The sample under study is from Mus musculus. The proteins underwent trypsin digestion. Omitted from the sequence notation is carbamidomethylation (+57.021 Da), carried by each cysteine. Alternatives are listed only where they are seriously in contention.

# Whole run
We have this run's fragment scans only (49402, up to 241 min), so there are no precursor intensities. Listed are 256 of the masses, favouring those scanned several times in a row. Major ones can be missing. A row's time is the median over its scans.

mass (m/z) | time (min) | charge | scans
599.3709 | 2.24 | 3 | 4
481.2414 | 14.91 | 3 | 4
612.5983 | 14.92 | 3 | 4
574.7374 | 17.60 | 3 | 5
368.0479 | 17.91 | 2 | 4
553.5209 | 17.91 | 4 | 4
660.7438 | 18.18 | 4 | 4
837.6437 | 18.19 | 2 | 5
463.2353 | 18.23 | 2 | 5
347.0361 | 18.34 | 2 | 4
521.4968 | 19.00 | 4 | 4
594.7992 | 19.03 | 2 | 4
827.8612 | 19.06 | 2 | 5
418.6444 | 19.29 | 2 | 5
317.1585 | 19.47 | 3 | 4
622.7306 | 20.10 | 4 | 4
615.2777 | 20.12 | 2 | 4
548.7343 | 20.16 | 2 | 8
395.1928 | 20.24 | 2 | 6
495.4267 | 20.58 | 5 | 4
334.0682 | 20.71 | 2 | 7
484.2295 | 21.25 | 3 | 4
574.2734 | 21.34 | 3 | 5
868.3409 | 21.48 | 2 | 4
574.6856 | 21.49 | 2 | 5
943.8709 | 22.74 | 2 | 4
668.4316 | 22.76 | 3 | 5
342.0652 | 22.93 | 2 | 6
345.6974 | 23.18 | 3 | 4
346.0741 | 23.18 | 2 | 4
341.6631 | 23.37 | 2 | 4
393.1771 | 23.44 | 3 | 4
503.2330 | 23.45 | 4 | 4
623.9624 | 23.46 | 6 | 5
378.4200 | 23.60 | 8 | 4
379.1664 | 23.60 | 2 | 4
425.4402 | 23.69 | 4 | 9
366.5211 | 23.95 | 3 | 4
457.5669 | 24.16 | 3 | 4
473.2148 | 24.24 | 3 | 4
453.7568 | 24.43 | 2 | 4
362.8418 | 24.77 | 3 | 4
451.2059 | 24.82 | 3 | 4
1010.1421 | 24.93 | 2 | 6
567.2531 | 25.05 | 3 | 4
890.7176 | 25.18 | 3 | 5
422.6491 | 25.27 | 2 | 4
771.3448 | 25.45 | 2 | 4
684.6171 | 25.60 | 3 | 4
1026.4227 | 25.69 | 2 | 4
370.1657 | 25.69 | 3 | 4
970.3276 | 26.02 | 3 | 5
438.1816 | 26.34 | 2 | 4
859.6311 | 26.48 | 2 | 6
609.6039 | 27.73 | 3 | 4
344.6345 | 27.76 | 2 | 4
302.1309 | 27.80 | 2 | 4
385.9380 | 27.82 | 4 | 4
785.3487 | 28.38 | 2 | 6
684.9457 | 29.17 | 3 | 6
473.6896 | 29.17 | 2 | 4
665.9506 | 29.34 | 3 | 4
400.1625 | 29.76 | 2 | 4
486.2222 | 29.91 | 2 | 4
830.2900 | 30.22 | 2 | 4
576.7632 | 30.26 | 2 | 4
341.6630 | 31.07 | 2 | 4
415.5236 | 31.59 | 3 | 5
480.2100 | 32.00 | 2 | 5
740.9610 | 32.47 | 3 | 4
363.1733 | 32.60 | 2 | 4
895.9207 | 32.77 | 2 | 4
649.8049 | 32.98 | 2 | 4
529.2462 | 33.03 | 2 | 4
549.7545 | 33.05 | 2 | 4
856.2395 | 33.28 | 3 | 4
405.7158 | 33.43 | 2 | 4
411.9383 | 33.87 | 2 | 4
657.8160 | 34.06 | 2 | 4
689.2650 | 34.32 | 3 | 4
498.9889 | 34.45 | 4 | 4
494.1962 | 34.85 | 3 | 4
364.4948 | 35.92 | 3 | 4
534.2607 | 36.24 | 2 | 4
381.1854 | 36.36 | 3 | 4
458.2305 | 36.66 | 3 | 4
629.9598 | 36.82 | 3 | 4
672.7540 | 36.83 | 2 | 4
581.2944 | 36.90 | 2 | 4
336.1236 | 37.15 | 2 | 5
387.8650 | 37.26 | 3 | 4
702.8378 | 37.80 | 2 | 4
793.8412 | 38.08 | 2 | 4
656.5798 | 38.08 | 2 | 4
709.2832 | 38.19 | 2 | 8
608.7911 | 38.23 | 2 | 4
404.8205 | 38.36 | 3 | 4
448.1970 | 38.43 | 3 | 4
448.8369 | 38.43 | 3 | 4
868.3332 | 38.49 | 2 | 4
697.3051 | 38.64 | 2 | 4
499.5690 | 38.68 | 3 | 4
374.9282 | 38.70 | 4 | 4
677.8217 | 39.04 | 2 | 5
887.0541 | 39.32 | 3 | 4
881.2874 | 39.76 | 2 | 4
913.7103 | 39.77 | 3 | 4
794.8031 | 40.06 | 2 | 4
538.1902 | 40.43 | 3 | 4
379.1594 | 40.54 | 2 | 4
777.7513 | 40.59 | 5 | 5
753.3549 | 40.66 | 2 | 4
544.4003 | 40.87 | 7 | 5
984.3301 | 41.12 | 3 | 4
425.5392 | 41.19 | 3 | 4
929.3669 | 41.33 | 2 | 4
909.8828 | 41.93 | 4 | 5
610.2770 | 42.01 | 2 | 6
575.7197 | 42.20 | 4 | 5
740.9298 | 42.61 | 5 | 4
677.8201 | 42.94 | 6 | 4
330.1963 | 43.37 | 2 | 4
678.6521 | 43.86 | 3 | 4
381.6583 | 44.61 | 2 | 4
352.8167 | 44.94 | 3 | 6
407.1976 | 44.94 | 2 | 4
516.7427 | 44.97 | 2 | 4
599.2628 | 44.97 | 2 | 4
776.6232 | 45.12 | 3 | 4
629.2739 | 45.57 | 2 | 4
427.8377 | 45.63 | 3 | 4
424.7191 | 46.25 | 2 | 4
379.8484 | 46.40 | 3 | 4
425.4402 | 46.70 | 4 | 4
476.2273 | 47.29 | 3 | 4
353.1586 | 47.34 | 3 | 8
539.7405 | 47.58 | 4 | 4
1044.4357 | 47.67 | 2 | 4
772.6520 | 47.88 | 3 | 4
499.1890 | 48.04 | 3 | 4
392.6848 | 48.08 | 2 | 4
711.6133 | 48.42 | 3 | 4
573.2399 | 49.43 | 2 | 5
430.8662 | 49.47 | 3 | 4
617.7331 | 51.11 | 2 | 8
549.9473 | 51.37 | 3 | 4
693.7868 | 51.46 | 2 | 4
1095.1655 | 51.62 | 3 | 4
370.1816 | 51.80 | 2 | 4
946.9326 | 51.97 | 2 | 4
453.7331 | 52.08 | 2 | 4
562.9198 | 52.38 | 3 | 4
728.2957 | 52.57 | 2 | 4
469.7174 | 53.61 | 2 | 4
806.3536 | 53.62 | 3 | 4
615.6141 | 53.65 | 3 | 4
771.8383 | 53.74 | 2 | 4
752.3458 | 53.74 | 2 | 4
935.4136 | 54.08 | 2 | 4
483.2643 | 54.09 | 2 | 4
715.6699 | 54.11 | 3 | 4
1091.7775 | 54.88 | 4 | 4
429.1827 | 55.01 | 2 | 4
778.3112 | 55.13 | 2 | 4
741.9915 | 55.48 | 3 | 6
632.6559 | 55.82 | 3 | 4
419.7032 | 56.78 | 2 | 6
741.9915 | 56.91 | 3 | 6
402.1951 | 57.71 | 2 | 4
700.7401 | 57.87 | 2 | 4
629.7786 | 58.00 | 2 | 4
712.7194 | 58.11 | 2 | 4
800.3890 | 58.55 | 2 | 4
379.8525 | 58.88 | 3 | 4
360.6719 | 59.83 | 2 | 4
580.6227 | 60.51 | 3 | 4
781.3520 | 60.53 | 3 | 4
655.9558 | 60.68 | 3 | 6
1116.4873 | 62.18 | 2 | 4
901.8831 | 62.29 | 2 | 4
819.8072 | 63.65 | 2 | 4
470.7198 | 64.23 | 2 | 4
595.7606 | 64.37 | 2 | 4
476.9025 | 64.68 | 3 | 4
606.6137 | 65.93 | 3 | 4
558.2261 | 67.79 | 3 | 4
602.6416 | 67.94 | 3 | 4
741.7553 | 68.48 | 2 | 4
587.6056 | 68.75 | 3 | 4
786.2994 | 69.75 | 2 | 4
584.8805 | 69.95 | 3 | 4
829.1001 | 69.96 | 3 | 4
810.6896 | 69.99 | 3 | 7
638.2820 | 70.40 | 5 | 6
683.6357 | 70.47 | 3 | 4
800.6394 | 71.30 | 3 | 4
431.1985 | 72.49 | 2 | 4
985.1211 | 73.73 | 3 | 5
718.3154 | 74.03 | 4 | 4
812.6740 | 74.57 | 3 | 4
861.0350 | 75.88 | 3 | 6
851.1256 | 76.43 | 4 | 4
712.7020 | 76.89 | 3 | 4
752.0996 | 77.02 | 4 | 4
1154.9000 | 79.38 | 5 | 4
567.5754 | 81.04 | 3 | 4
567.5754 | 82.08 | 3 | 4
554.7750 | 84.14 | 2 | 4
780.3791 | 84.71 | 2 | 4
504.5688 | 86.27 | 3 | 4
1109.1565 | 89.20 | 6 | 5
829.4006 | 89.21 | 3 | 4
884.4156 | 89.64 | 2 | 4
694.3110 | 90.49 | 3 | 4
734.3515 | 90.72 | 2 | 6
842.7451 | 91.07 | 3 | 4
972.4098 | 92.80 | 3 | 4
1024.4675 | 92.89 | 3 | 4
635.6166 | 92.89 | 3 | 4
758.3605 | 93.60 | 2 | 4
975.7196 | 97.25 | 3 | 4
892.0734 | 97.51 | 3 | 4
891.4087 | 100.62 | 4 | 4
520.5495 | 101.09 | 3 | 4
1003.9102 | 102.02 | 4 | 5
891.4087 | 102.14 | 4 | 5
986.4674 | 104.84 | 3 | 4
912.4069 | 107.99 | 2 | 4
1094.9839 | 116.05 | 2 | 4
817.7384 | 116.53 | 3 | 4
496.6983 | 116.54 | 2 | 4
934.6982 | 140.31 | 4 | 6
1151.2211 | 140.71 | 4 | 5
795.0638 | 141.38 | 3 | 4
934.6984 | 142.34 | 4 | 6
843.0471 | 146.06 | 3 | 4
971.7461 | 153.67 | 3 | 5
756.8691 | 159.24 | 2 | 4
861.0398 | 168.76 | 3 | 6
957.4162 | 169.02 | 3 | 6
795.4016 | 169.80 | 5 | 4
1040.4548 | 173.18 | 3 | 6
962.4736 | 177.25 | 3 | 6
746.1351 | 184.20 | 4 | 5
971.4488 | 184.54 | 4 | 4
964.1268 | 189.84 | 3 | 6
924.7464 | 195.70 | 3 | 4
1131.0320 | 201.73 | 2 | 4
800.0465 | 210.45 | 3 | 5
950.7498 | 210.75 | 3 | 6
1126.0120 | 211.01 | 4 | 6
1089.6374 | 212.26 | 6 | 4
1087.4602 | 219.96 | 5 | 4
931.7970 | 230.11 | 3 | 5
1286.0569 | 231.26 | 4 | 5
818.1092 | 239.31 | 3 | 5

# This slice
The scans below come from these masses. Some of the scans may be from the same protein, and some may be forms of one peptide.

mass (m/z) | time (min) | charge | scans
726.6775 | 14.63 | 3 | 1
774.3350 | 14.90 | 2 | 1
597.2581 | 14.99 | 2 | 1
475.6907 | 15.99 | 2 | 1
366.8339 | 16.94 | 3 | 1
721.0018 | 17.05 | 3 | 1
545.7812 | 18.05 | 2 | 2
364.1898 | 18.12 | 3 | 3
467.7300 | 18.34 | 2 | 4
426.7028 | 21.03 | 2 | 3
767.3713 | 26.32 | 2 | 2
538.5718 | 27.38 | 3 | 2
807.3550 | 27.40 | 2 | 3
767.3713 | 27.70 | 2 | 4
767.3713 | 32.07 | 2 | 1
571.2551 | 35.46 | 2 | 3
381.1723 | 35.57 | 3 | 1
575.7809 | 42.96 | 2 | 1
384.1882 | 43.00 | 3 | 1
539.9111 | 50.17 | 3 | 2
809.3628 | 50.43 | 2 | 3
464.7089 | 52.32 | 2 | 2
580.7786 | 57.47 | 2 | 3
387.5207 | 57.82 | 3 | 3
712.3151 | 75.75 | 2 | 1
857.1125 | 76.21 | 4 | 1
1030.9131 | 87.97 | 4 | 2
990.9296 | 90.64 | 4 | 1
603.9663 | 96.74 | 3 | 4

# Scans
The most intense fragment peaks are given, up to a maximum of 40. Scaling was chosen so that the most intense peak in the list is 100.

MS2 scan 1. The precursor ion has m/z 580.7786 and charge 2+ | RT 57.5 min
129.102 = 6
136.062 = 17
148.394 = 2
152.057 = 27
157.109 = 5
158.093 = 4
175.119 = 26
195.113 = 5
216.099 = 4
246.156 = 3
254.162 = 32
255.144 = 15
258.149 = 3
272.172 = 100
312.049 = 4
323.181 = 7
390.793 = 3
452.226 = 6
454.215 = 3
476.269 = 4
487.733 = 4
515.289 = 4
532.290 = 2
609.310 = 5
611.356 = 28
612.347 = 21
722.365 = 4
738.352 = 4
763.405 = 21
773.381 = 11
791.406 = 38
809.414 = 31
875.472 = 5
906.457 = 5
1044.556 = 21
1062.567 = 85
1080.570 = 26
Sequences that fit:
* RPS(ph)EPLEPR (99%)
From: Isoform 2 of Protein RUFY3 (Rufy3, Q9D394-2) (or a close relative)
What each peak is: 175.119 is y1 +R, 272.172 is y2 +P, 611.356 is y5 +PLE, 254.162 is b2 +RP, 157.109 is y1-H2O, 158.093 is y1-NH3, 255.144 is y2-NH3, 809.414 is y7-H3PO4, 906.457 is y8-H3PO4, 323.181 is b3-H3PO4, 452.226 is b4-H3PO4, 791.406 is b7-H3PO4

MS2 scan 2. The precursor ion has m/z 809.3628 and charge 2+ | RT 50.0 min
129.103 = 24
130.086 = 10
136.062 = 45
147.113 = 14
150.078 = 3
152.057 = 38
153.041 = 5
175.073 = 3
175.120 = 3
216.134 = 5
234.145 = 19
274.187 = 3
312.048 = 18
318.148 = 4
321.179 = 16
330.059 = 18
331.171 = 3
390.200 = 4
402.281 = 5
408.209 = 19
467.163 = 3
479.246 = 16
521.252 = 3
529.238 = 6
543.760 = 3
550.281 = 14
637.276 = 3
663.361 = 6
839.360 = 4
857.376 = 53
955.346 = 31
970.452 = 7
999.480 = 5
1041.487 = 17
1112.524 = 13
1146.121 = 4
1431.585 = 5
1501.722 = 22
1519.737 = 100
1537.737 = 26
Sequences that fit:
* SSRES(ph)NVDIAASSSK (98%)
From: Glucose-6-phosphate exchanger SLC37A2 (Slc37a2, Q9WU81)
What each peak is: 147.113 is y1 +K, 234.145 is y2 +S, 321.179 is y3 +S, 408.209 is y4 +S, 479.246 is y5 +A, 550.281 is y6 +A, 663.361 is y7 +I, 175.073 is b2 +SS, 331.171 is b3 +R, 955.346 is b8, 129.103 is y1-H2O, 130.086 is y1-NH3, 216.134 is y2-H2O, 390.200 is y4-H2O, 529.238 is b5-H3PO4, 857.376 is b8-H3PO4, 970.452 is b9-H3PO4, 1041.487 is b10-H3PO4, 521.252 is b10-H3PO4^2, 1112.524 is b11-H3PO4

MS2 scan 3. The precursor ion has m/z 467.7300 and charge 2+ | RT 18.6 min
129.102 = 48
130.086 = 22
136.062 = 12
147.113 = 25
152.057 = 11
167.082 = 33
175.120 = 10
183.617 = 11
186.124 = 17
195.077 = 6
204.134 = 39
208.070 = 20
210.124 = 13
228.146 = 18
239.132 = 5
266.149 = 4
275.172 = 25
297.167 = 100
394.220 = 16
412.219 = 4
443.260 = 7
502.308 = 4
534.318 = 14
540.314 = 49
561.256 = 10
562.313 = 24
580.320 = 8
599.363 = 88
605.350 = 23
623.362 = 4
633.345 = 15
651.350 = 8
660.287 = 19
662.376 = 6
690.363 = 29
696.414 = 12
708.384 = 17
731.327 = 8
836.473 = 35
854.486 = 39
Sequences that fit:
* RAS(ph)PPAAGK (99%)
From: La-related protein 4B (Larp4b, Q6A0A2)
What each peak is: 147.113 is y1 +K, 204.134 is y2 +G, 275.172 is y3 +A, 443.260 is y5 +PA, 540.314 is y6 +P, 228.146 is b2 +RA, 660.287 is b6, 731.327 is b7 +A, 129.102 is y1-H2O, 130.086 is y1-NH3, 186.124 is y2-H2O, 297.167 is b3-H3PO4, 394.220 is b4-H3PO4, 562.313 is b6-H3PO4, 633.345 is b7-H3PO4, 690.363 is b8-H3PO4, 266.149 is internal PPA

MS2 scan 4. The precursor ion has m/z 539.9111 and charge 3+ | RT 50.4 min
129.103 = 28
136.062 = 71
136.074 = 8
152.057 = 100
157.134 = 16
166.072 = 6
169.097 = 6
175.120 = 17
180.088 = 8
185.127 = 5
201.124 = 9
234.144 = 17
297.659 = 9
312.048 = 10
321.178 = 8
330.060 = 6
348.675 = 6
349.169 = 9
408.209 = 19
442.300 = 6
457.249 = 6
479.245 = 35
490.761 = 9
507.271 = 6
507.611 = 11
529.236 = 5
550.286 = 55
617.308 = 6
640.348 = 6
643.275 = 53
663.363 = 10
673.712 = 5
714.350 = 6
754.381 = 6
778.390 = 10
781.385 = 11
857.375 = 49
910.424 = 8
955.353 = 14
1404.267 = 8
Sequences that fit:
* S(ph)SRESNVDIAASSSK (35%)
* SSRES(ph)NVDIAASSSK (35%)
* SS(ph)RESNVDIAASSSK (25%)
The doubt is over which residue is modified.
From: Glucose-6-phosphate exchanger SLC37A2 (Slc37a2, Q9WU81)
What each peak is under the best match: 234.144 is y2 +SK, 321.178 is y3 +S, 408.209 is y4 +S, 479.245 is y5 +A, 550.286 is y6 +A, 663.363 is y7 +I, 778.390 is y8 +D, 955.353 is b8, 129.103 is y1-H2O, 529.236 is b5-H3PO4, 643.275 is b6-H3PO4, 857.375 is b8-H3PO4, 157.134 is internal IA-CO, 185.127 is internal IA

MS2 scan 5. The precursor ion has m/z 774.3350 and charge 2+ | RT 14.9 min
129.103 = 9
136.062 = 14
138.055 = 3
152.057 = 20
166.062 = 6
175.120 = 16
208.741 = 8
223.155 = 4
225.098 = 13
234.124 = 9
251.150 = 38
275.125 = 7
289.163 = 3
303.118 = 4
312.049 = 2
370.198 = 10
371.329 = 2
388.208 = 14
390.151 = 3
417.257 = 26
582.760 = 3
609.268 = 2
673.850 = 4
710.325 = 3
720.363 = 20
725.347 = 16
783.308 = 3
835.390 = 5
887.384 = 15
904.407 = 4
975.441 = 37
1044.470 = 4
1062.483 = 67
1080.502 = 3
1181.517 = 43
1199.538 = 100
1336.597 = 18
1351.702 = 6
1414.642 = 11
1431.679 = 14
Sequences that fit:
* LHHSAS(ph)DTSDKNR (85%)
* LHHS(ph)ASDTSDKNR (10%)
The doubt is over which residue is modified.
From: Rho GTPase-activating protein 15 (Arhgap15, Q811M1)
What each peak is under the best match: 175.120 is y1 +R, 289.163 is y2 +N, 417.257 is y3 +K, 720.363 is y6 +TSD, 835.390 is y7 +D, 251.150 is b2 +LH, 388.208 is b3 +H, 904.407 is y8-H3PO4, 975.441 is y9-H3PO4, 1062.483 is y10-H3PO4, 1199.538 is y11-H3PO4, 1336.597 is y12-H3PO4, 370.198 is b3-H2O, 223.155 is a2, 725.347 is p-H3PO4^2, 225.098 is internal HS, 275.125 is internal HH

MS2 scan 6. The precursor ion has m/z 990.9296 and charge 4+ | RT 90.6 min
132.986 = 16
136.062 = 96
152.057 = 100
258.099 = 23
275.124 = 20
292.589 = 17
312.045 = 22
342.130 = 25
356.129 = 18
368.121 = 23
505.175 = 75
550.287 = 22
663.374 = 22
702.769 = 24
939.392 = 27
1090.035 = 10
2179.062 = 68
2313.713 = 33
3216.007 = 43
Sequences that fit:
* HHDDPEKEQDNPEDPVNS(ph)PYSSRESNVDIAASSSK (30%)
* HHDDPEKEQDNPEDPVNSPYSSRES(ph)NVDIAASSSK (10%)
* HHDDPEKEQDNPEDPVNSPY(ph)SSRESNVDIAASSSK (5%)
* HHDDPEKEQDNPEDPVNSPYS(ph)SRESNVDIAASSSK (5%)
The doubt is over which residue is modified.
From: Glucose-6-phosphate exchanger SLC37A2 (Slc37a2, Q9WU81), if the peptide is right
What each peak is under the best match: 550.287 is y6, 663.374 is y7 +I, 275.124 is b2 +HH, 505.175 is b4 +DD, 342.130 is internal DPE, 368.121 is internal HDD

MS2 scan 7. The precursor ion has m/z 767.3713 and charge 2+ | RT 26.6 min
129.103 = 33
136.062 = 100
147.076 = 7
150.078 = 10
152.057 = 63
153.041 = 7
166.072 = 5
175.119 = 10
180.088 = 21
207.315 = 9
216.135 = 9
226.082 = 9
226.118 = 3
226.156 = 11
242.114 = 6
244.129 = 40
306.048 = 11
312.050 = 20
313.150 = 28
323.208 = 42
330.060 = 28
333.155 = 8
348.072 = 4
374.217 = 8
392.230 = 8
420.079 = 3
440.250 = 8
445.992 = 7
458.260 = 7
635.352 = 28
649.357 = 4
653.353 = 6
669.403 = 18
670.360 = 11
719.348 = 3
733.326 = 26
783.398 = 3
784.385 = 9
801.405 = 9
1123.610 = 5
Sequences that fit:
* LSKEQNTPPKS(ph)PQ (90%)
From: La-related protein 4B (Larp4b, Q6A0A2)
What each peak is: 147.076 is y1 +Q, 244.129 is y2 +P, 733.326 is y6, 458.260 is b4, 801.405 is b7 +QNT, 1123.610 is b10 +PPK, 226.118 is y2-H2O, 313.150 is y3-H3PO4, 635.352 is y6-H3PO4, 440.250 is b4-H2O, 783.398 is b7-H2O, 784.385 is b7-NH3, 323.208 is internal PPK

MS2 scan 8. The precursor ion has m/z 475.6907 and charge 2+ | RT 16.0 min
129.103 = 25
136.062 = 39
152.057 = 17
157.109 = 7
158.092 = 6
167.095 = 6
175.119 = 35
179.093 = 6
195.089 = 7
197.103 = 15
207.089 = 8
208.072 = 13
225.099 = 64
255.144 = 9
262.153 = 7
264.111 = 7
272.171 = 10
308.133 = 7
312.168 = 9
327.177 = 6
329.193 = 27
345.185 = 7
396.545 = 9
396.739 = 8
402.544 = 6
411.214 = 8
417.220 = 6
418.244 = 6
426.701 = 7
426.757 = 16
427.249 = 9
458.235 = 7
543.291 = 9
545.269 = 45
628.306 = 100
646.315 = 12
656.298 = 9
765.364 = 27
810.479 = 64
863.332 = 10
Sequences that fit:
* SHT(ph)SEGPR (95%)
From: Protein NDRG1 (Ndrg1, Q62433)
What each peak is: 175.119 is y1 +R, 272.171 is y2 +P, 329.193 is y3 +G, 458.235 is y4 +E, 545.269 is y5 +S, 863.332 is y7 +HT(ph), 225.099 is b2 +SH, 157.109 is y1-H2O, 158.092 is y1-NH3, 255.144 is y2-NH3, 312.168 is y3-NH3, 628.306 is y6-H3PO4, 765.364 is y7-H3PO4, 207.089 is b2-H2O, 308.133 is b3-H3PO4, 197.103 is a2, 426.701 is p-H3PO4^2

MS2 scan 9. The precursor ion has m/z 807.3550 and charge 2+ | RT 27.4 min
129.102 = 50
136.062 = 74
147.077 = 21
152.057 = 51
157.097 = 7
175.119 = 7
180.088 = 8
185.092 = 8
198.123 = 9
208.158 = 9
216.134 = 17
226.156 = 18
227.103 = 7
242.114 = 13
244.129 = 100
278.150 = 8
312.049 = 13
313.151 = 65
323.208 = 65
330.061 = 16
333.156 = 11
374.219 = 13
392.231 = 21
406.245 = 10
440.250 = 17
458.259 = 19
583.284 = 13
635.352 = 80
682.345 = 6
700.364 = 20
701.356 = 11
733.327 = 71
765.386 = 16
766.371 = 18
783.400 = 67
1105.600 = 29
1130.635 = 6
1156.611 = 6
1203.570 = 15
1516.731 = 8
Against scan 7, this peptide measures about 79.97 Da heavier. Shared peaks include that scan's b4, y1, y2 and y6. Moved by the same mass: scan 7's b10 to 1203.570.
Sequences that fit:
* LSKEQNT(ph)PPKS(ph)PQ (99%)
From: La-related protein 4B (Larp4b, Q6A0A2)
What each peak is: 147.077 is y1 +Q, 244.129 is y2 +P, 733.327 is y6, 458.259 is b4, 700.364 is b6 +QN, 1203.570 is b10, 227.103 is y2-NH3, 313.151 is y3-H3PO4, 635.352 is y6-H3PO4, 440.250 is b4-H2O, 682.345 is b6-H2O, 783.400 is b7-H3PO4, 1105.600 is b10-H3PO4, 198.123 is internal SK-H2O, 216.134 is internal SK, 226.156 is internal PK, 323.208 is internal PPK

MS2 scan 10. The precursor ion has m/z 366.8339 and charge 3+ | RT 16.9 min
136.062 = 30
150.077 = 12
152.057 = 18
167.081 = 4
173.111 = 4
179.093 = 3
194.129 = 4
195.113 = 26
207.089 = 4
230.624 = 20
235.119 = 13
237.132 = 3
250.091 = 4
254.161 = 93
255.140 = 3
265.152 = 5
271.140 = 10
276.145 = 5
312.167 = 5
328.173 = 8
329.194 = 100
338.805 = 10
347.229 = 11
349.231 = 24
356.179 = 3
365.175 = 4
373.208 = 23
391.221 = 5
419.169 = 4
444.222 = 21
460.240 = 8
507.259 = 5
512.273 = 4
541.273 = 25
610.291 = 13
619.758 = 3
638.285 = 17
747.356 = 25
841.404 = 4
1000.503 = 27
Sequences that fit:
* RPHS(ph)PDGPR (99%)
From: GRB10-interacting GYF protein 2 (Gigyf2, Q6Y7W8)
What each peak is: 329.194 is y3 +GPR, 444.222 is y4 +D, 541.273 is y5 +P, 271.140 is y5^2, 254.161 is b2 +RP, 391.221 is b3 +H, 312.167 is y3-NH3, 610.291 is y6-H3PO4, 747.356 is y7-H3PO4, 237.132 is b2-NH3, 373.208 is b3-H2O, 460.240 is b4-H3PO4, 230.624 is b4-H3PO4^2, 365.175 is b7-H3PO4^2, 235.119 is internal PH

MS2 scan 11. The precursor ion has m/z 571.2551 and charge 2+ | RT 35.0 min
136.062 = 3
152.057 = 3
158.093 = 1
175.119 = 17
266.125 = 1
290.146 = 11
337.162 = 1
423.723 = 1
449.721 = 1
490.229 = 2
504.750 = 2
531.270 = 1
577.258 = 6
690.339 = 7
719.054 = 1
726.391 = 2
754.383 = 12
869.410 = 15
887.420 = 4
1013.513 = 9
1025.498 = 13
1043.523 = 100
Sequences that fit:
* AGS(ph)RLSAEDR (99%)
From: Syntaxin-12 (Stx12, Q9ER00)
What each peak is: 175.119 is y1 +R, 290.146 is y2 +D, 490.229 is y4 +AE, 577.258 is y5 +S, 690.339 is y6 +L, 423.723 is y7^2 +R, 158.093 is y1-NH3, 337.162 is y6-NH3^2, 754.383 is b8-H3PO4, 869.410 is b9-H3PO4

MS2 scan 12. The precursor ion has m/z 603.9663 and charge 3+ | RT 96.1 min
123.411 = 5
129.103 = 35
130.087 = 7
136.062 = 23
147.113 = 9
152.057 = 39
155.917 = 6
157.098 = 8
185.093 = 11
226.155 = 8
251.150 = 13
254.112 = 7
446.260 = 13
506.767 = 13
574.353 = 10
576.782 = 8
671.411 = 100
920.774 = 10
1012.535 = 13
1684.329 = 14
Sequences that fit:
* SPS(ph)PVHLPEDPKVAEK (80%)
* S(ph)PSPVHLPEDPKVAEK (10%)
The doubt is over which residue is modified.
From: La-related protein 4B (Larp4b, Q6A0A2)
What each peak is under the best match: 147.113 is y1 +K, 446.260 is y4 +VAE, 574.353 is y5 +K, 671.411 is y6 +P, 1012.535 is y9 +PED, 506.767 is y9^2, 185.093 is b2 +SP, 129.103 is y1-H2O, 130.087 is y1-NH3, 254.112 is b3-H3PO4, 157.098 is a2, 226.155 is internal PK, 251.150 is internal HL

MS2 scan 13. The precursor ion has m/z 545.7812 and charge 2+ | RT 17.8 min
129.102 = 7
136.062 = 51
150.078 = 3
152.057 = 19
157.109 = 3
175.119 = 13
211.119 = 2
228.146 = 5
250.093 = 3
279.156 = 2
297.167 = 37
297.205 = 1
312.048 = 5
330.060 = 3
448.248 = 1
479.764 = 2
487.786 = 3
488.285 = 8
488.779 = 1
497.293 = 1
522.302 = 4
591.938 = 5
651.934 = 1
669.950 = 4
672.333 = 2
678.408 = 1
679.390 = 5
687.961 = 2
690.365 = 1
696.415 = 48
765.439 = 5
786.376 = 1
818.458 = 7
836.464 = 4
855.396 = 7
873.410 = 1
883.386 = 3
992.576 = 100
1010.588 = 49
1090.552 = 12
Sequences that fit:
* RAS(ph)PPAAGKR (99%)
From: La-related protein 4B (Larp4b, Q6A0A2)
What each peak is: 175.119 is y1 +R, 696.415 is y7, 228.146 is b2 +RA, 157.109 is y1-H2O, 679.390 is y7-NH3, 765.439 is y8-H3PO4, 836.464 is y9-H3PO4, 211.119 is b2-NH3, 297.167 is b3-H3PO4, 690.365 is b8-H3PO4, 818.458 is b9-H3PO4, 1090.552 is p, 522.302 is internal PPAAGK

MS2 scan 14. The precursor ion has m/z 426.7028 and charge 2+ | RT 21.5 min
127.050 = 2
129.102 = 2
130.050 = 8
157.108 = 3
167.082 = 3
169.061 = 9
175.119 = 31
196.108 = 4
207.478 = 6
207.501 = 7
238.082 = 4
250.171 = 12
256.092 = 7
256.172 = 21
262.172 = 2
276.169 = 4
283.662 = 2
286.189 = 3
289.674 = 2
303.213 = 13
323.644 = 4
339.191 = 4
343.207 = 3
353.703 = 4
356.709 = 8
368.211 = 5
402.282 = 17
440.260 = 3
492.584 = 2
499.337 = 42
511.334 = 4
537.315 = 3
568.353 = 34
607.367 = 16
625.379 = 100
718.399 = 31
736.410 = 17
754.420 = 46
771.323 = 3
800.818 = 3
Sequences that fit:
* (ac)-SGS(ph)PVKR (98%)
From: Transaldolase (Taldo1, Q93092)
What each peak is: 175.119 is y1 +R, 303.213 is y2 +K, 402.282 is y3 +V, 499.337 is y4 +P, 250.171 is y4^2, 130.050 is b1 +(ac)-S, 157.108 is y1-H2O, 286.189 is y2-NH3, 568.353 is y5-H3PO4, 625.379 is y6-H3PO4, 169.061 is b2-H2O, 256.092 is b3-H3PO4

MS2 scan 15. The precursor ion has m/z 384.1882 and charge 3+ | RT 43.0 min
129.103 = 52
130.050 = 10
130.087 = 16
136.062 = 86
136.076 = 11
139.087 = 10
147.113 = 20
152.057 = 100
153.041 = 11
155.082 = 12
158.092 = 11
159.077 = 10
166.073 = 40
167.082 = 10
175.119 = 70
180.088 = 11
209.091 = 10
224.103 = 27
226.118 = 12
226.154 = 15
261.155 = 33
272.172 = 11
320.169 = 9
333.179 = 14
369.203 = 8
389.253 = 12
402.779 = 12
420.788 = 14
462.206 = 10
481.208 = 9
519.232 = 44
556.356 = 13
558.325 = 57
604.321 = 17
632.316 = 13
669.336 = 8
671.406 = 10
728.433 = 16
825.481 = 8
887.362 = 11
Sequences that fit:
* SAS(ph)PGLPKGEK (90%)
* S(ph)ASPGLPKGEK (5%)
The doubt is over which residue is modified.
From: Protein SET (Set, Q9EQU5)
What each peak is under the best match: 147.113 is y1 +K, 333.179 is y3 +GE, 558.325 is y5 +PK, 671.406 is y6 +L, 728.433 is y7 +G, 825.481 is y8 +P, 159.077 is b2 +SA, 129.103 is y1-H2O, 130.087 is y1-NH3

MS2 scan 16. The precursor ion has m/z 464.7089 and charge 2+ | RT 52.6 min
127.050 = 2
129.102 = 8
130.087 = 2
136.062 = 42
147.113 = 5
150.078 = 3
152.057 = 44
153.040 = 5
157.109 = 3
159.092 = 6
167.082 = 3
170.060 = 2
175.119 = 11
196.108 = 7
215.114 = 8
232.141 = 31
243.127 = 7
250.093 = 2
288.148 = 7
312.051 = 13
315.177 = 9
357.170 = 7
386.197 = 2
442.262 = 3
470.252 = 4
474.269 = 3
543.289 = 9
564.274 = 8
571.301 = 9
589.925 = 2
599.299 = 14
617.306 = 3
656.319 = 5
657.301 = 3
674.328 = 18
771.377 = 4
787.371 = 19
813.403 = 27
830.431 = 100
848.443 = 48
Sequences that fit:
* RMS(ph)LEGR (99%)
From: Caspase-8 (Casp8, O89110)
What each peak is: 175.119 is y1 +R, 232.141 is y2 +G, 474.269 is y4 +LE, 288.148 is b2 +RM, 157.109 is y1-H2O, 215.114 is y2-NH3, 543.289 is y5-H3PO4, 674.328 is y6-H3PO4, 357.170 is b3-H3PO4, 470.252 is b4-H3PO4, 599.299 is b5-H3PO4, 656.319 is b6-H3PO4

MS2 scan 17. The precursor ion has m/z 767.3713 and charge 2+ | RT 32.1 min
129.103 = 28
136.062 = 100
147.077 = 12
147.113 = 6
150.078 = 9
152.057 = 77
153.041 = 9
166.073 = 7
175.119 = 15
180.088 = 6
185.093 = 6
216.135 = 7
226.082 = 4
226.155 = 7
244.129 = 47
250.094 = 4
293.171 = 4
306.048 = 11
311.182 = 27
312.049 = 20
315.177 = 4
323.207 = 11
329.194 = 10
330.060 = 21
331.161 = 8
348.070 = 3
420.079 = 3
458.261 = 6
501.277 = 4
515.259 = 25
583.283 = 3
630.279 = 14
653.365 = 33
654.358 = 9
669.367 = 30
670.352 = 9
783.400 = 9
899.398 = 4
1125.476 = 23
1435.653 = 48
The same precursor as scan 7, but 6 min later. A modification may sit on another residue here, which would move the fragments between the two sites. The peaks in common include that scan's b4, y1 and y2.
Sequences that fit:
* LSKEQNT(ph)PPKSPQ (90%)
From: La-related protein 4B (Larp4b, Q6A0A2)
What each peak is: 147.077 is y1 +Q, 244.129 is y2 +P, 331.161 is y3 +S, 653.365 is y6 +PPK, 458.261 is b4, 783.400 is b7-H3PO4

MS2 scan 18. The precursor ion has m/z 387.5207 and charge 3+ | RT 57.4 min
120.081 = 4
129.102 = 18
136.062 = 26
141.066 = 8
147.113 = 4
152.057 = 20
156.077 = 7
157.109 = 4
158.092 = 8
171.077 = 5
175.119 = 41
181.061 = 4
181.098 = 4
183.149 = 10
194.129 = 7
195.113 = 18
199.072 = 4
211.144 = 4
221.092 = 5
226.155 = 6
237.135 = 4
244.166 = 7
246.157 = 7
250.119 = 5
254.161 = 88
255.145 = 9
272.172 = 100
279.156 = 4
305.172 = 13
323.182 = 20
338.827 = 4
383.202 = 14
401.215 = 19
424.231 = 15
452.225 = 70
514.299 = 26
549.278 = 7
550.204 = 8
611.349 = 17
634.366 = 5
Same neutral mass as scan 1, in a different charge state and at about the same time. Shared peaks include that scan's b2, y1, y2 and y5.
Sequences that fit:
* RPS(ph)EPLEPR (99%)
From: Isoform 2 of Protein RUFY3 (Rufy3, Q9D394-2) (or a close relative)
What each peak is: 175.119 is y1 +R, 272.172 is y2 +P, 401.215 is y3 +E, 514.299 is y4 +L, 611.349 is y5 +P, 254.161 is b2 +RP, 550.204 is b4 +S(ph)E, 157.109 is y1-H2O, 158.092 is y1-NH3, 255.145 is y2-NH3, 383.202 is y3-H2O, 237.135 is b2-NH3, 323.182 is b3-H3PO4, 452.225 is b4-H3PO4, 549.278 is b5-H3PO4, 183.149 is internal PL-CO, 211.144 is internal PL

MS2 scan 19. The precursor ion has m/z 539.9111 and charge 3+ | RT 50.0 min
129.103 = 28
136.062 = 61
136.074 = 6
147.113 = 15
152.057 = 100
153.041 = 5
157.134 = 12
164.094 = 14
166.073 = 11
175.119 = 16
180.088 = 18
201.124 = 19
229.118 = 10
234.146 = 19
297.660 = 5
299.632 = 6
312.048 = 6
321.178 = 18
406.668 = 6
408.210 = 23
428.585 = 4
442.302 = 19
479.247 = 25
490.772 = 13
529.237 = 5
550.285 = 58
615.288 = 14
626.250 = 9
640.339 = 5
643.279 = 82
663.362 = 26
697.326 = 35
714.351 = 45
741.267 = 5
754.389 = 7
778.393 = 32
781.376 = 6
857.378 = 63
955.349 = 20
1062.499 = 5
Sequences that fit:
* SS(ph)RESNVDIAASSSK (35%)
* SSRES(ph)NVDIAASSSK (30%)
* S(ph)SRESNVDIAASSSK (30%)
The doubt is over which residue is modified.
From: Glucose-6-phosphate exchanger SLC37A2 (Slc37a2, Q9WU81)
What each peak is under the best match: 147.113 is y1 +K, 234.146 is y2 +S, 321.178 is y3 +S, 408.210 is y4 +S, 479.247 is y5 +A, 550.285 is y6 +A, 663.362 is y7 +I, 778.393 is y8 +D, 955.349 is b8, 129.103 is y1-H2O, 529.237 is b5-H3PO4, 643.279 is b6-H3PO4, 857.378 is b8-H3PO4, 201.124 is internal DI-CO, 229.118 is internal DI

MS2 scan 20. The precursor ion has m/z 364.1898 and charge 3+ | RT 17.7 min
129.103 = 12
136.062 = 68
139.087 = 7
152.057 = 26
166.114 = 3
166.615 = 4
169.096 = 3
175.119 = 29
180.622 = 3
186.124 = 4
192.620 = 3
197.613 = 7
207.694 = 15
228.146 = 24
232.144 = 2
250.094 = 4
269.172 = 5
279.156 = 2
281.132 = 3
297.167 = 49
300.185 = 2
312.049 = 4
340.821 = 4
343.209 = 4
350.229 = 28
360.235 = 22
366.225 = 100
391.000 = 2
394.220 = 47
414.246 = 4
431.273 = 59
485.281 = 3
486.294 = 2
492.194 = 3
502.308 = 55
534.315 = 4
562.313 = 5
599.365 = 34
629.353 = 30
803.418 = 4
Relative to scan 3, the neutral mass is about 156.10 Da heavier. The peaks in common include that scan's b2. Moved by the same mass: scan 3's y2 to 360.235 (y3 here), y3 to 431.273 (y4 here), y5 to 599.365 (y6 here).
Sequences that fit:
* RAS(ph)PPAAGKR (99%)
From: La-related protein 4B (Larp4b, Q6A0A2)
What each peak is: 175.119 is y1 +R, 360.235 is y3 +GK, 180.622 is y3^2, 431.273 is y4 +A, 502.308 is y5 +A, 599.365 is y6 +P, 300.185 is y6^2, 228.146 is b2 +RA, 492.194 is b4 +S(ph)P, 343.209 is y3-NH3, 414.246 is y4-NH3, 485.281 is y5-NH3, 297.167 is b3-H3PO4, 394.220 is b4-H3PO4, 197.613 is b4-H3PO4^2, 562.313 is b6-H3PO4, 169.096 is internal PA, 186.124 is internal GK

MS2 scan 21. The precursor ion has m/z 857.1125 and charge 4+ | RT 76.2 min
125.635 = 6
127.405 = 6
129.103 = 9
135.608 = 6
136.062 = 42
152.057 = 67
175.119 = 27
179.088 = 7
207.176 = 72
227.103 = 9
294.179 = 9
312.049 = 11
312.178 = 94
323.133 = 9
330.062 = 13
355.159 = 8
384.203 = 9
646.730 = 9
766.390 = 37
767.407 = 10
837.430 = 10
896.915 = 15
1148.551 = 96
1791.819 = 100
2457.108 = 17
Sequences that fit: unidentified

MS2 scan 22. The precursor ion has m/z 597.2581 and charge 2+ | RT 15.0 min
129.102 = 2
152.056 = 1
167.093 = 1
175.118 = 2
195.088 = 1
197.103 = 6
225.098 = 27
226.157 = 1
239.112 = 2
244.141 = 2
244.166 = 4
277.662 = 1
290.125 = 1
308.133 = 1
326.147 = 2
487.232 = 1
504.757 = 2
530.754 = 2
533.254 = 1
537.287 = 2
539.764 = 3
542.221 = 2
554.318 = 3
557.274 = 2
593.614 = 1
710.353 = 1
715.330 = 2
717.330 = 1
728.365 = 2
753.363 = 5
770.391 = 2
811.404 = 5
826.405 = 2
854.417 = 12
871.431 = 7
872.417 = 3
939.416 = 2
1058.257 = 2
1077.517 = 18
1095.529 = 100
Sequences that fit:
* SHTSEGPRS(ph)R (99%)
From: Protein NDRG1 (Ndrg1, Q62433)
What each peak is: 175.118 is y1 +R, 225.098 is b2 +SH, 326.147 is b3 +T, 542.221 is b5 +SE, 244.141 is y2-H3PO4, 554.318 is y5-H3PO4, 277.662 is y5-H3PO4^2, 770.391 is y7-H3PO4, 871.431 is y8-H3PO4, 504.757 is y9-H3PO4^2, 308.133 is b3-H2O, 197.103 is a2

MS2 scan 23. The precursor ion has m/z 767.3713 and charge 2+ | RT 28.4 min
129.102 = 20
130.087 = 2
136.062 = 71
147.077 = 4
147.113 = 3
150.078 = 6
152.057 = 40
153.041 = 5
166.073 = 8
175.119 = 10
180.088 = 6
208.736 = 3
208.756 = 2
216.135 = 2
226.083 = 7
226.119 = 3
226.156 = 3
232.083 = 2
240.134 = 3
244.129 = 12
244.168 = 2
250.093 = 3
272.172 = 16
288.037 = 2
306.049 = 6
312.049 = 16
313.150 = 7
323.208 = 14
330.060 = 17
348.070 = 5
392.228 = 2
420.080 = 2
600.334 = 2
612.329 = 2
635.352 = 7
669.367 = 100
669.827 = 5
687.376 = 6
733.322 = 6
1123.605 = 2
The same precursor as scan 7, but 2 min later. Recurring here: scan 7's b10, y1, y2 and y6.
Sequences that fit:
* LSKEQNTPPKS(ph)PQ (90%)
From: La-related protein 4B (Larp4b, Q6A0A2)
What each peak is: 147.077 is y1 +Q, 244.129 is y2 +P, 733.322 is y6, 1123.605 is b10, 226.119 is y2-H2O, 313.150 is y3-H3PO4, 635.352 is y6-H3PO4

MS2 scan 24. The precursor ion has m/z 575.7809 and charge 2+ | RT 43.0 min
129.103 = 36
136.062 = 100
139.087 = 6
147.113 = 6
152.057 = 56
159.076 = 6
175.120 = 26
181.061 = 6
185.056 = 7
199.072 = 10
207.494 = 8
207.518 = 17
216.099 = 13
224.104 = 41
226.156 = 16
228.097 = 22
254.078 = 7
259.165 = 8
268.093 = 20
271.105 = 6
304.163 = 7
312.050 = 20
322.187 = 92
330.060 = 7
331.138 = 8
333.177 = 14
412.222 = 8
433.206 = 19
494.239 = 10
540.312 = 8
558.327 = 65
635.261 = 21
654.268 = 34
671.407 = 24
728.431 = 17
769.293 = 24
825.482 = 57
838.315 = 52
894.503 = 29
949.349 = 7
Same neutral mass as scan 15, in a different charge state and at about the same time. Recurring here: scan 15's b2, y1, y3, y5, y6, y7 and y8.
Sequences that fit:
* SAS(ph)PGLPKGEK (98%)
From: Protein SET (Set, Q9EQU5)
What each peak is: 147.113 is y1 +K, 333.177 is y3 +GE, 558.327 is y5 +PK, 671.407 is y6 +L, 728.431 is y7 +G, 825.482 is y8 +P, 159.076 is b2 +SA, 129.103 is y1-H2O, 540.312 is y5-H2O, 894.503 is y9-H3PO4, 228.097 is b3-H3PO4

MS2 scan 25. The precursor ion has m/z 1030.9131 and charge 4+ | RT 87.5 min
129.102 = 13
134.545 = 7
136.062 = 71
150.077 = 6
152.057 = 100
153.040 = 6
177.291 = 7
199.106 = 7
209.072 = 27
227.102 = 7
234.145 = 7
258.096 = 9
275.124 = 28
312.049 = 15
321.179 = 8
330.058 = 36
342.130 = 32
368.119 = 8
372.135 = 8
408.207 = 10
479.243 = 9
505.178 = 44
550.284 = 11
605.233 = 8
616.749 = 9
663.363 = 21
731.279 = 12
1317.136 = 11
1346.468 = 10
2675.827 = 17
Sequences that fit:
* HHDDPEKEQDNPEDPVNS(ph)PYS(ph)SRES(ph)NVDIAASSSK (15%)
* HHDDPEKEQDNPEDPVNS(ph)PYSS(ph)RES(ph)NVDIAASSSK (15%)
* HHDDPEKEQDNPEDPVNS(ph)PYS(ph)S(ph)RESNVDIAASSSK (15%)
* HHDDPEKEQDNPEDPVNS(ph)PY(ph)SSRES(ph)NVDIAASSSK (10%)
The doubt is over which residue is modified.
From: Glucose-6-phosphate exchanger SLC37A2 (Slc37a2, Q9WU81), if the peptide is right
What each peak is under the best match: 234.145 is y2 +SK, 321.179 is y3 +S, 408.207 is y4 +S, 479.243 is y5 +A, 550.284 is y6 +A, 663.363 is y7 +I, 275.124 is b2 +HH, 505.178 is b4 +DD, 731.279 is b6 +PE, 129.102 is y1-H2O, 372.135 is b3-H2O, 342.130 is internal DPE, 368.119 is internal HDD

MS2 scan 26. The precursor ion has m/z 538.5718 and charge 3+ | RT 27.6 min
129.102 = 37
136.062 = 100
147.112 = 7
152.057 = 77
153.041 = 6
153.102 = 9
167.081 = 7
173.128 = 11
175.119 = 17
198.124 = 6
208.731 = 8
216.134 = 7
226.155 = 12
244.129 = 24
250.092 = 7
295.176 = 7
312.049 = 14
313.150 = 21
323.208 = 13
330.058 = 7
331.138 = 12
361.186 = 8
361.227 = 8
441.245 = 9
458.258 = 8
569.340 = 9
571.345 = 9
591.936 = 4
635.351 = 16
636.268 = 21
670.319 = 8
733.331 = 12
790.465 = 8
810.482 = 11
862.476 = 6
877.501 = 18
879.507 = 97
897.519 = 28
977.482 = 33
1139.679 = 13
The same neutral mass as scan 9, at another charge and at about the same time. The peaks in common include that scan's b4, y2 and y6.
Sequences that fit:
* LSKEQNT(ph)PPKS(ph)PQ (98%)
From: La-related protein 4B (Larp4b, Q6A0A2)
What each peak is: 244.129 is y2 +PQ, 636.268 is y5 +PKS(ph), 733.331 is y6 +P, 458.258 is b4, 313.150 is y3-H3PO4, 441.245 is y4-H3PO4, 635.351 is y6-H3PO4, 173.128 is a2

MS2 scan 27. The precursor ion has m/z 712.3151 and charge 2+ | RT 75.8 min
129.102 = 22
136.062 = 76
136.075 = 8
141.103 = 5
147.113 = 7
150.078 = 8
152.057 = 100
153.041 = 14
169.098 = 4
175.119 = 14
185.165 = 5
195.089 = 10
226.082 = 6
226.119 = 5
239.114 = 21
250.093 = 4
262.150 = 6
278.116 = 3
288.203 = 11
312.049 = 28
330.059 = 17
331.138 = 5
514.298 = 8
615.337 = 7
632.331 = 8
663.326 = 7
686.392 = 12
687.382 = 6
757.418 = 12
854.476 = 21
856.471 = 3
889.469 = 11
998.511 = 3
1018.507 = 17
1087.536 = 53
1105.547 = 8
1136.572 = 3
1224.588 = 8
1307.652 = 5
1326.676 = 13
Sequences that fit:
* THS(ph)EGSLLQESR (98%)
From: Regulator of G-protein signaling 3 (Rgs3, Q9DC04)
What each peak is: 175.119 is y1 +R, 262.150 is y2 +S, 632.331 is y5 +LQE, 889.469 is y8 +GSL, 1018.507 is y9 +E, 239.114 is b2 +TH, 1087.536 is y10-H3PO4, 1224.588 is y11-H3PO4, 663.326 is p-H3PO4^2

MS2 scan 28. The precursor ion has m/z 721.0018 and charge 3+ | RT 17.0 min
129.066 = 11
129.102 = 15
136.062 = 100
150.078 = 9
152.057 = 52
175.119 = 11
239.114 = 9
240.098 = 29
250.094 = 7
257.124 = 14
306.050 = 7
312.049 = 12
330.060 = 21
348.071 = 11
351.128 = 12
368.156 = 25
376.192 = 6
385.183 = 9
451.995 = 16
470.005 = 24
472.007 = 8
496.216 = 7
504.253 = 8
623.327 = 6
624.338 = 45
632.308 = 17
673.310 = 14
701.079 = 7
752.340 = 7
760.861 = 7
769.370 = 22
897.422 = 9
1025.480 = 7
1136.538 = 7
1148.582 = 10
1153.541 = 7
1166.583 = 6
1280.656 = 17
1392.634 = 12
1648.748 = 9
Sequences that fit:
* (pyro)-QQQQQQQQQQQHQQSNR (99%)
From: GRB10-interacting GYF protein 2 (Gigyf2, Q6Y7W8)
What each peak is: 175.119 is y1 +R, 376.192 is y3 +SN, 504.253 is y4 +Q, 632.308 is y5 +Q, 769.370 is y6 +H, 385.183 is y6^2, 897.422 is y7 +Q, 1025.480 is y8 +Q, 1153.541 is y9 +Q, 240.098 is b2 +(pyro)-QQ, 368.156 is b3 +Q, 496.216 is b4 +Q, 752.340 is b6 +QQ, 1392.634 is b11, 1136.538 is y9-NH3, 760.861 is y12-NH3^2, 1648.748 is y13-NH3, 351.128 is b3-NH3

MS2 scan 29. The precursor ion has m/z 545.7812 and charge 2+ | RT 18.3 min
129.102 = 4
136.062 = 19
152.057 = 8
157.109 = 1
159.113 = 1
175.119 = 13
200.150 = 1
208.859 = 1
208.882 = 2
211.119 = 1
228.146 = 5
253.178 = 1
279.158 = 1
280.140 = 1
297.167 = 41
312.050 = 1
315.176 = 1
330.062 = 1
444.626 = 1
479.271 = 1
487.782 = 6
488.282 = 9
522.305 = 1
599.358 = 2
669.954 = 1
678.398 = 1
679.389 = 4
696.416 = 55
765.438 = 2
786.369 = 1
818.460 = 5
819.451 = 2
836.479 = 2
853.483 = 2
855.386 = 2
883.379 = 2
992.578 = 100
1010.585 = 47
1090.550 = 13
Same precursor as scan 13 and at about the same time. Shared peaks include scan 13's b2, y1 and y7.
Sequences that fit:
* RAS(ph)PPAAGKR (99%)
From: La-related protein 4B (Larp4b, Q6A0A2)
What each peak is: 175.119 is y1 +R, 599.358 is y6, 696.416 is y7 +P, 228.146 is b2 +RA, 157.109 is y1-H2O, 679.389 is y7-NH3, 765.438 is y8-H3PO4, 836.479 is y9-H3PO4, 211.119 is b2-NH3, 297.167 is b3-H3PO4, 818.460 is b9-H3PO4, 200.150 is a2, 1090.550 is p, 522.305 is internal PPAAGK

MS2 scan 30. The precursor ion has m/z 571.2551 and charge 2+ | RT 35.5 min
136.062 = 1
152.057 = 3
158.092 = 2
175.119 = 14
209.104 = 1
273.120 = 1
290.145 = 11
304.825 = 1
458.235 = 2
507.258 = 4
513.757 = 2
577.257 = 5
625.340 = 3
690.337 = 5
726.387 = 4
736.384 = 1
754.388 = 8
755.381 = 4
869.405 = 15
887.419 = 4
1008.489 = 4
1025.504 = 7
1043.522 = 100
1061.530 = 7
The same precursor as scan 11 and at about the same time. Recurring here: scan 11's y1, y2, y5 and y6.
Sequences that fit:
* AGS(ph)RLSAEDR (99%)
From: Syntaxin-12 (Stx12, Q9ER00)
What each peak is: 175.119 is y1 +R, 290.145 is y2 +D, 577.257 is y5 +SAE, 690.337 is y6 +L, 158.092 is y1-NH3, 273.120 is y2-NH3, 458.235 is y8-H3PO4^2, 625.340 is b7-H3PO4, 754.388 is b8-H3PO4, 869.405 is b9-H3PO4

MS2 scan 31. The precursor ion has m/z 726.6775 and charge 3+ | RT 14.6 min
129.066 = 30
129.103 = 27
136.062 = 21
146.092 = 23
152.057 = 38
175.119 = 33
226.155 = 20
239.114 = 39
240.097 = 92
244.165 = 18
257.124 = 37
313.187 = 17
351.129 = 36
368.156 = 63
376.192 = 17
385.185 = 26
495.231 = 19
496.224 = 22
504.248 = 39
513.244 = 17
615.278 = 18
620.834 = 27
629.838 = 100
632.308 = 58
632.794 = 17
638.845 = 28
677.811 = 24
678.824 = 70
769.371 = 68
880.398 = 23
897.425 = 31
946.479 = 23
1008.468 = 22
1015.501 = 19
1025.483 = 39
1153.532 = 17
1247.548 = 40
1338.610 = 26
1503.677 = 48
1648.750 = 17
Relative to scan 28, the neutral mass is about 17.03 Da heavier. Shared peaks include scan 28's y1, y3, y4 and y5. Shifted by that mass: that scan's b2 to 257.124, b3 to 385.185, b4 to 513.244, b6 to 769.371.
Sequences that fit:
* QQQQQQQQQQQHQQSNR (99%)
From: GRB10-interacting GYF protein 2 (Gigyf2, Q6Y7W8)
What each peak is: 175.119 is y1 +R, 376.192 is y3 +SN, 504.248 is y4 +Q, 632.308 is y5 +Q, 257.124 is b2 +QQ, 385.185 is b3 +Q, 513.244 is b4 +Q, 769.371 is b6 +QQ, 897.425 is b7 +Q, 1025.483 is b8 +Q, 1153.532 is b9 +Q, 615.278 is y5-NH3, 632.794 is y10-NH3^2, 1648.750 is y13-NH3, 239.114 is b2-H2O, 240.097 is b2-NH3, 368.156 is b3-NH3, 495.231 is b4-H2O, 496.224 is b4-NH3, 880.398 is b7-NH3, 1008.468 is b8-NH3

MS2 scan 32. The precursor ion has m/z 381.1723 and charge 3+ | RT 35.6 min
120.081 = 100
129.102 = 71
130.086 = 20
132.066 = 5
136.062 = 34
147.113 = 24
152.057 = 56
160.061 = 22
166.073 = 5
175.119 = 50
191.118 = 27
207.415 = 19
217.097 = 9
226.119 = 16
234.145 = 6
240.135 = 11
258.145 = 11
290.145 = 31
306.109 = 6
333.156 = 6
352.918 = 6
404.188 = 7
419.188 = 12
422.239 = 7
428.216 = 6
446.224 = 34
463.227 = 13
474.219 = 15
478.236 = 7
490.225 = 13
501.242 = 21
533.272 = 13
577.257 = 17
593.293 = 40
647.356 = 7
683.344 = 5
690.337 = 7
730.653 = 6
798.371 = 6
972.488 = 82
The same neutral mass as scan 11, at another charge. The peaks in common include that scan's y1, y2, y4, y5 and y6.
Sequences that fit:
* AGS(ph)RLSAEDR (98%)
From: Syntaxin-12 (Stx12, Q9ER00)
What each peak is: 175.119 is y1 +R, 290.145 is y2 +D, 419.188 is y3 +E, 490.225 is y4 +A, 577.257 is y5 +S, 690.337 is y6 +L, 972.488 is y9-H3PO4

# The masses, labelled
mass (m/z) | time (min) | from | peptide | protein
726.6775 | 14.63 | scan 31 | QQQQQQQQQQQHQQSNR | Gigyf2
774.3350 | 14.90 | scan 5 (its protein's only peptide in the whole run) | LHHSAS(ph)DTSDKNR (site uncertain) | Arhgap15 (rests on one peptide)
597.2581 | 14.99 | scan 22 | SHTSEGPRS(ph)R | Ndrg1
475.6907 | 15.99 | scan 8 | SHT(ph)SEGPR | Ndrg1
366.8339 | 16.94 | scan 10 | RPHS(ph)PDGPR | Gigyf2
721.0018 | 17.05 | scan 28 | (pyro)-QQQQQQQQQQQHQQSNR | Gigyf2
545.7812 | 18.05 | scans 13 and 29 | RAS(ph)PPAAGKR | Larp4b
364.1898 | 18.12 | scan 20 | RAS(ph)PPAAGKR | Larp4b
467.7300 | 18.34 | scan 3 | RAS(ph)PPAAGK | Larp4b
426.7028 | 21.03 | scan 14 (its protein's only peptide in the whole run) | (ac)-SGS(ph)PVKR | Taldo1 (rests on one peptide)
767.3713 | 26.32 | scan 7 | LSKEQNTPPKS(ph)PQ | Larp4b
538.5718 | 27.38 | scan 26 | LSKEQNT(ph)PPKS(ph)PQ | Larp4b
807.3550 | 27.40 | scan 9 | LSKEQNT(ph)PPKS(ph)PQ | Larp4b
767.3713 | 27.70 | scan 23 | LSKEQNTPPKS(ph)PQ | Larp4b
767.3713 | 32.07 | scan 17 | LSKEQNT(ph)PPKSPQ | Larp4b
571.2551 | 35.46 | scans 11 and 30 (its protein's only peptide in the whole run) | AGS(ph)RLSAEDR | Stx12 (rests on one peptide)
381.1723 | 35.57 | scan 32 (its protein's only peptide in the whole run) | AGS(ph)RLSAEDR | Stx12 (rests on one peptide)
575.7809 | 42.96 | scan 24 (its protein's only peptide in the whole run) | SAS(ph)PGLPKGEK | Set (rests on one peptide)
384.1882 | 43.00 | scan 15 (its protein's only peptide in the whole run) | SAS(ph)PGLPKGEK (site uncertain) | Set (rests on one peptide)
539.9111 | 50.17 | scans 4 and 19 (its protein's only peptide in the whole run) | S(ph)SRESNVDIAASSSK (site uncertain) | Slc37a2 (rests on one peptide)
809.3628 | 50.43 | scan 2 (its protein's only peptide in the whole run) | SSRES(ph)NVDIAASSSK | Slc37a2 (rests on one peptide)
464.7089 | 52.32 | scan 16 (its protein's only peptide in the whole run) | RMS(ph)LEGR | Casp8 (rests on one peptide)
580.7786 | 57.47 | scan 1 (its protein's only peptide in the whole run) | RPS(ph)EPLEPR | Rufy3 (or a close relative) (rests on one peptide)
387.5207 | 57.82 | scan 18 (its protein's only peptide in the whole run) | RPS(ph)EPLEPR | Rufy3 (or a close relative) (rests on one peptide)
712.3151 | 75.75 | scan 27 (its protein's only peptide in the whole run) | THS(ph)EGSLLQESR | Rgs3 (rests on one peptide)
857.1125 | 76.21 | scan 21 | unassigned | -
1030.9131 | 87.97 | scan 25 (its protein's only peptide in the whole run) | HHDDPEKEQDNPEDPVNS(ph)PYS(ph)SRES(ph)NVDIAASSSK (only a guess) | Slc37a2, if the peptide is right (rests on one peptide)
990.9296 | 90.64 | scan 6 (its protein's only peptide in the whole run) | HHDDPEKEQDNPEDPVNS(ph)PYSSRESNVDIAASSSK (only a guess) | Slc37a2, if the peptide is right (rests on one peptide)
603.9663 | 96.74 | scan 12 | SPS(ph)PVHLPEDPKVAEK (site uncertain) | Larp4b

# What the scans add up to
- Scans 3, 7, 9, 12, 13, 17, 20, 23, 26 and 29: 4 peptides of La-related protein 4B (Larp4b, Q6A0A2). These scans cover residues 601-616 and 719-741 of its 741 residues.
- Scans 8 and 22: 2 peptides of Protein NDRG1 (Ndrg1, Q62433). These scans cover residues 344-353 of its 394 residues.
- Scans 10, 28 and 31: 2 peptides of GRB10-interacting GYF protein 2 (Gigyf2, Q6Y7W8). These scans cover residues 234-242 and 1018-1034 of its 1291 residues.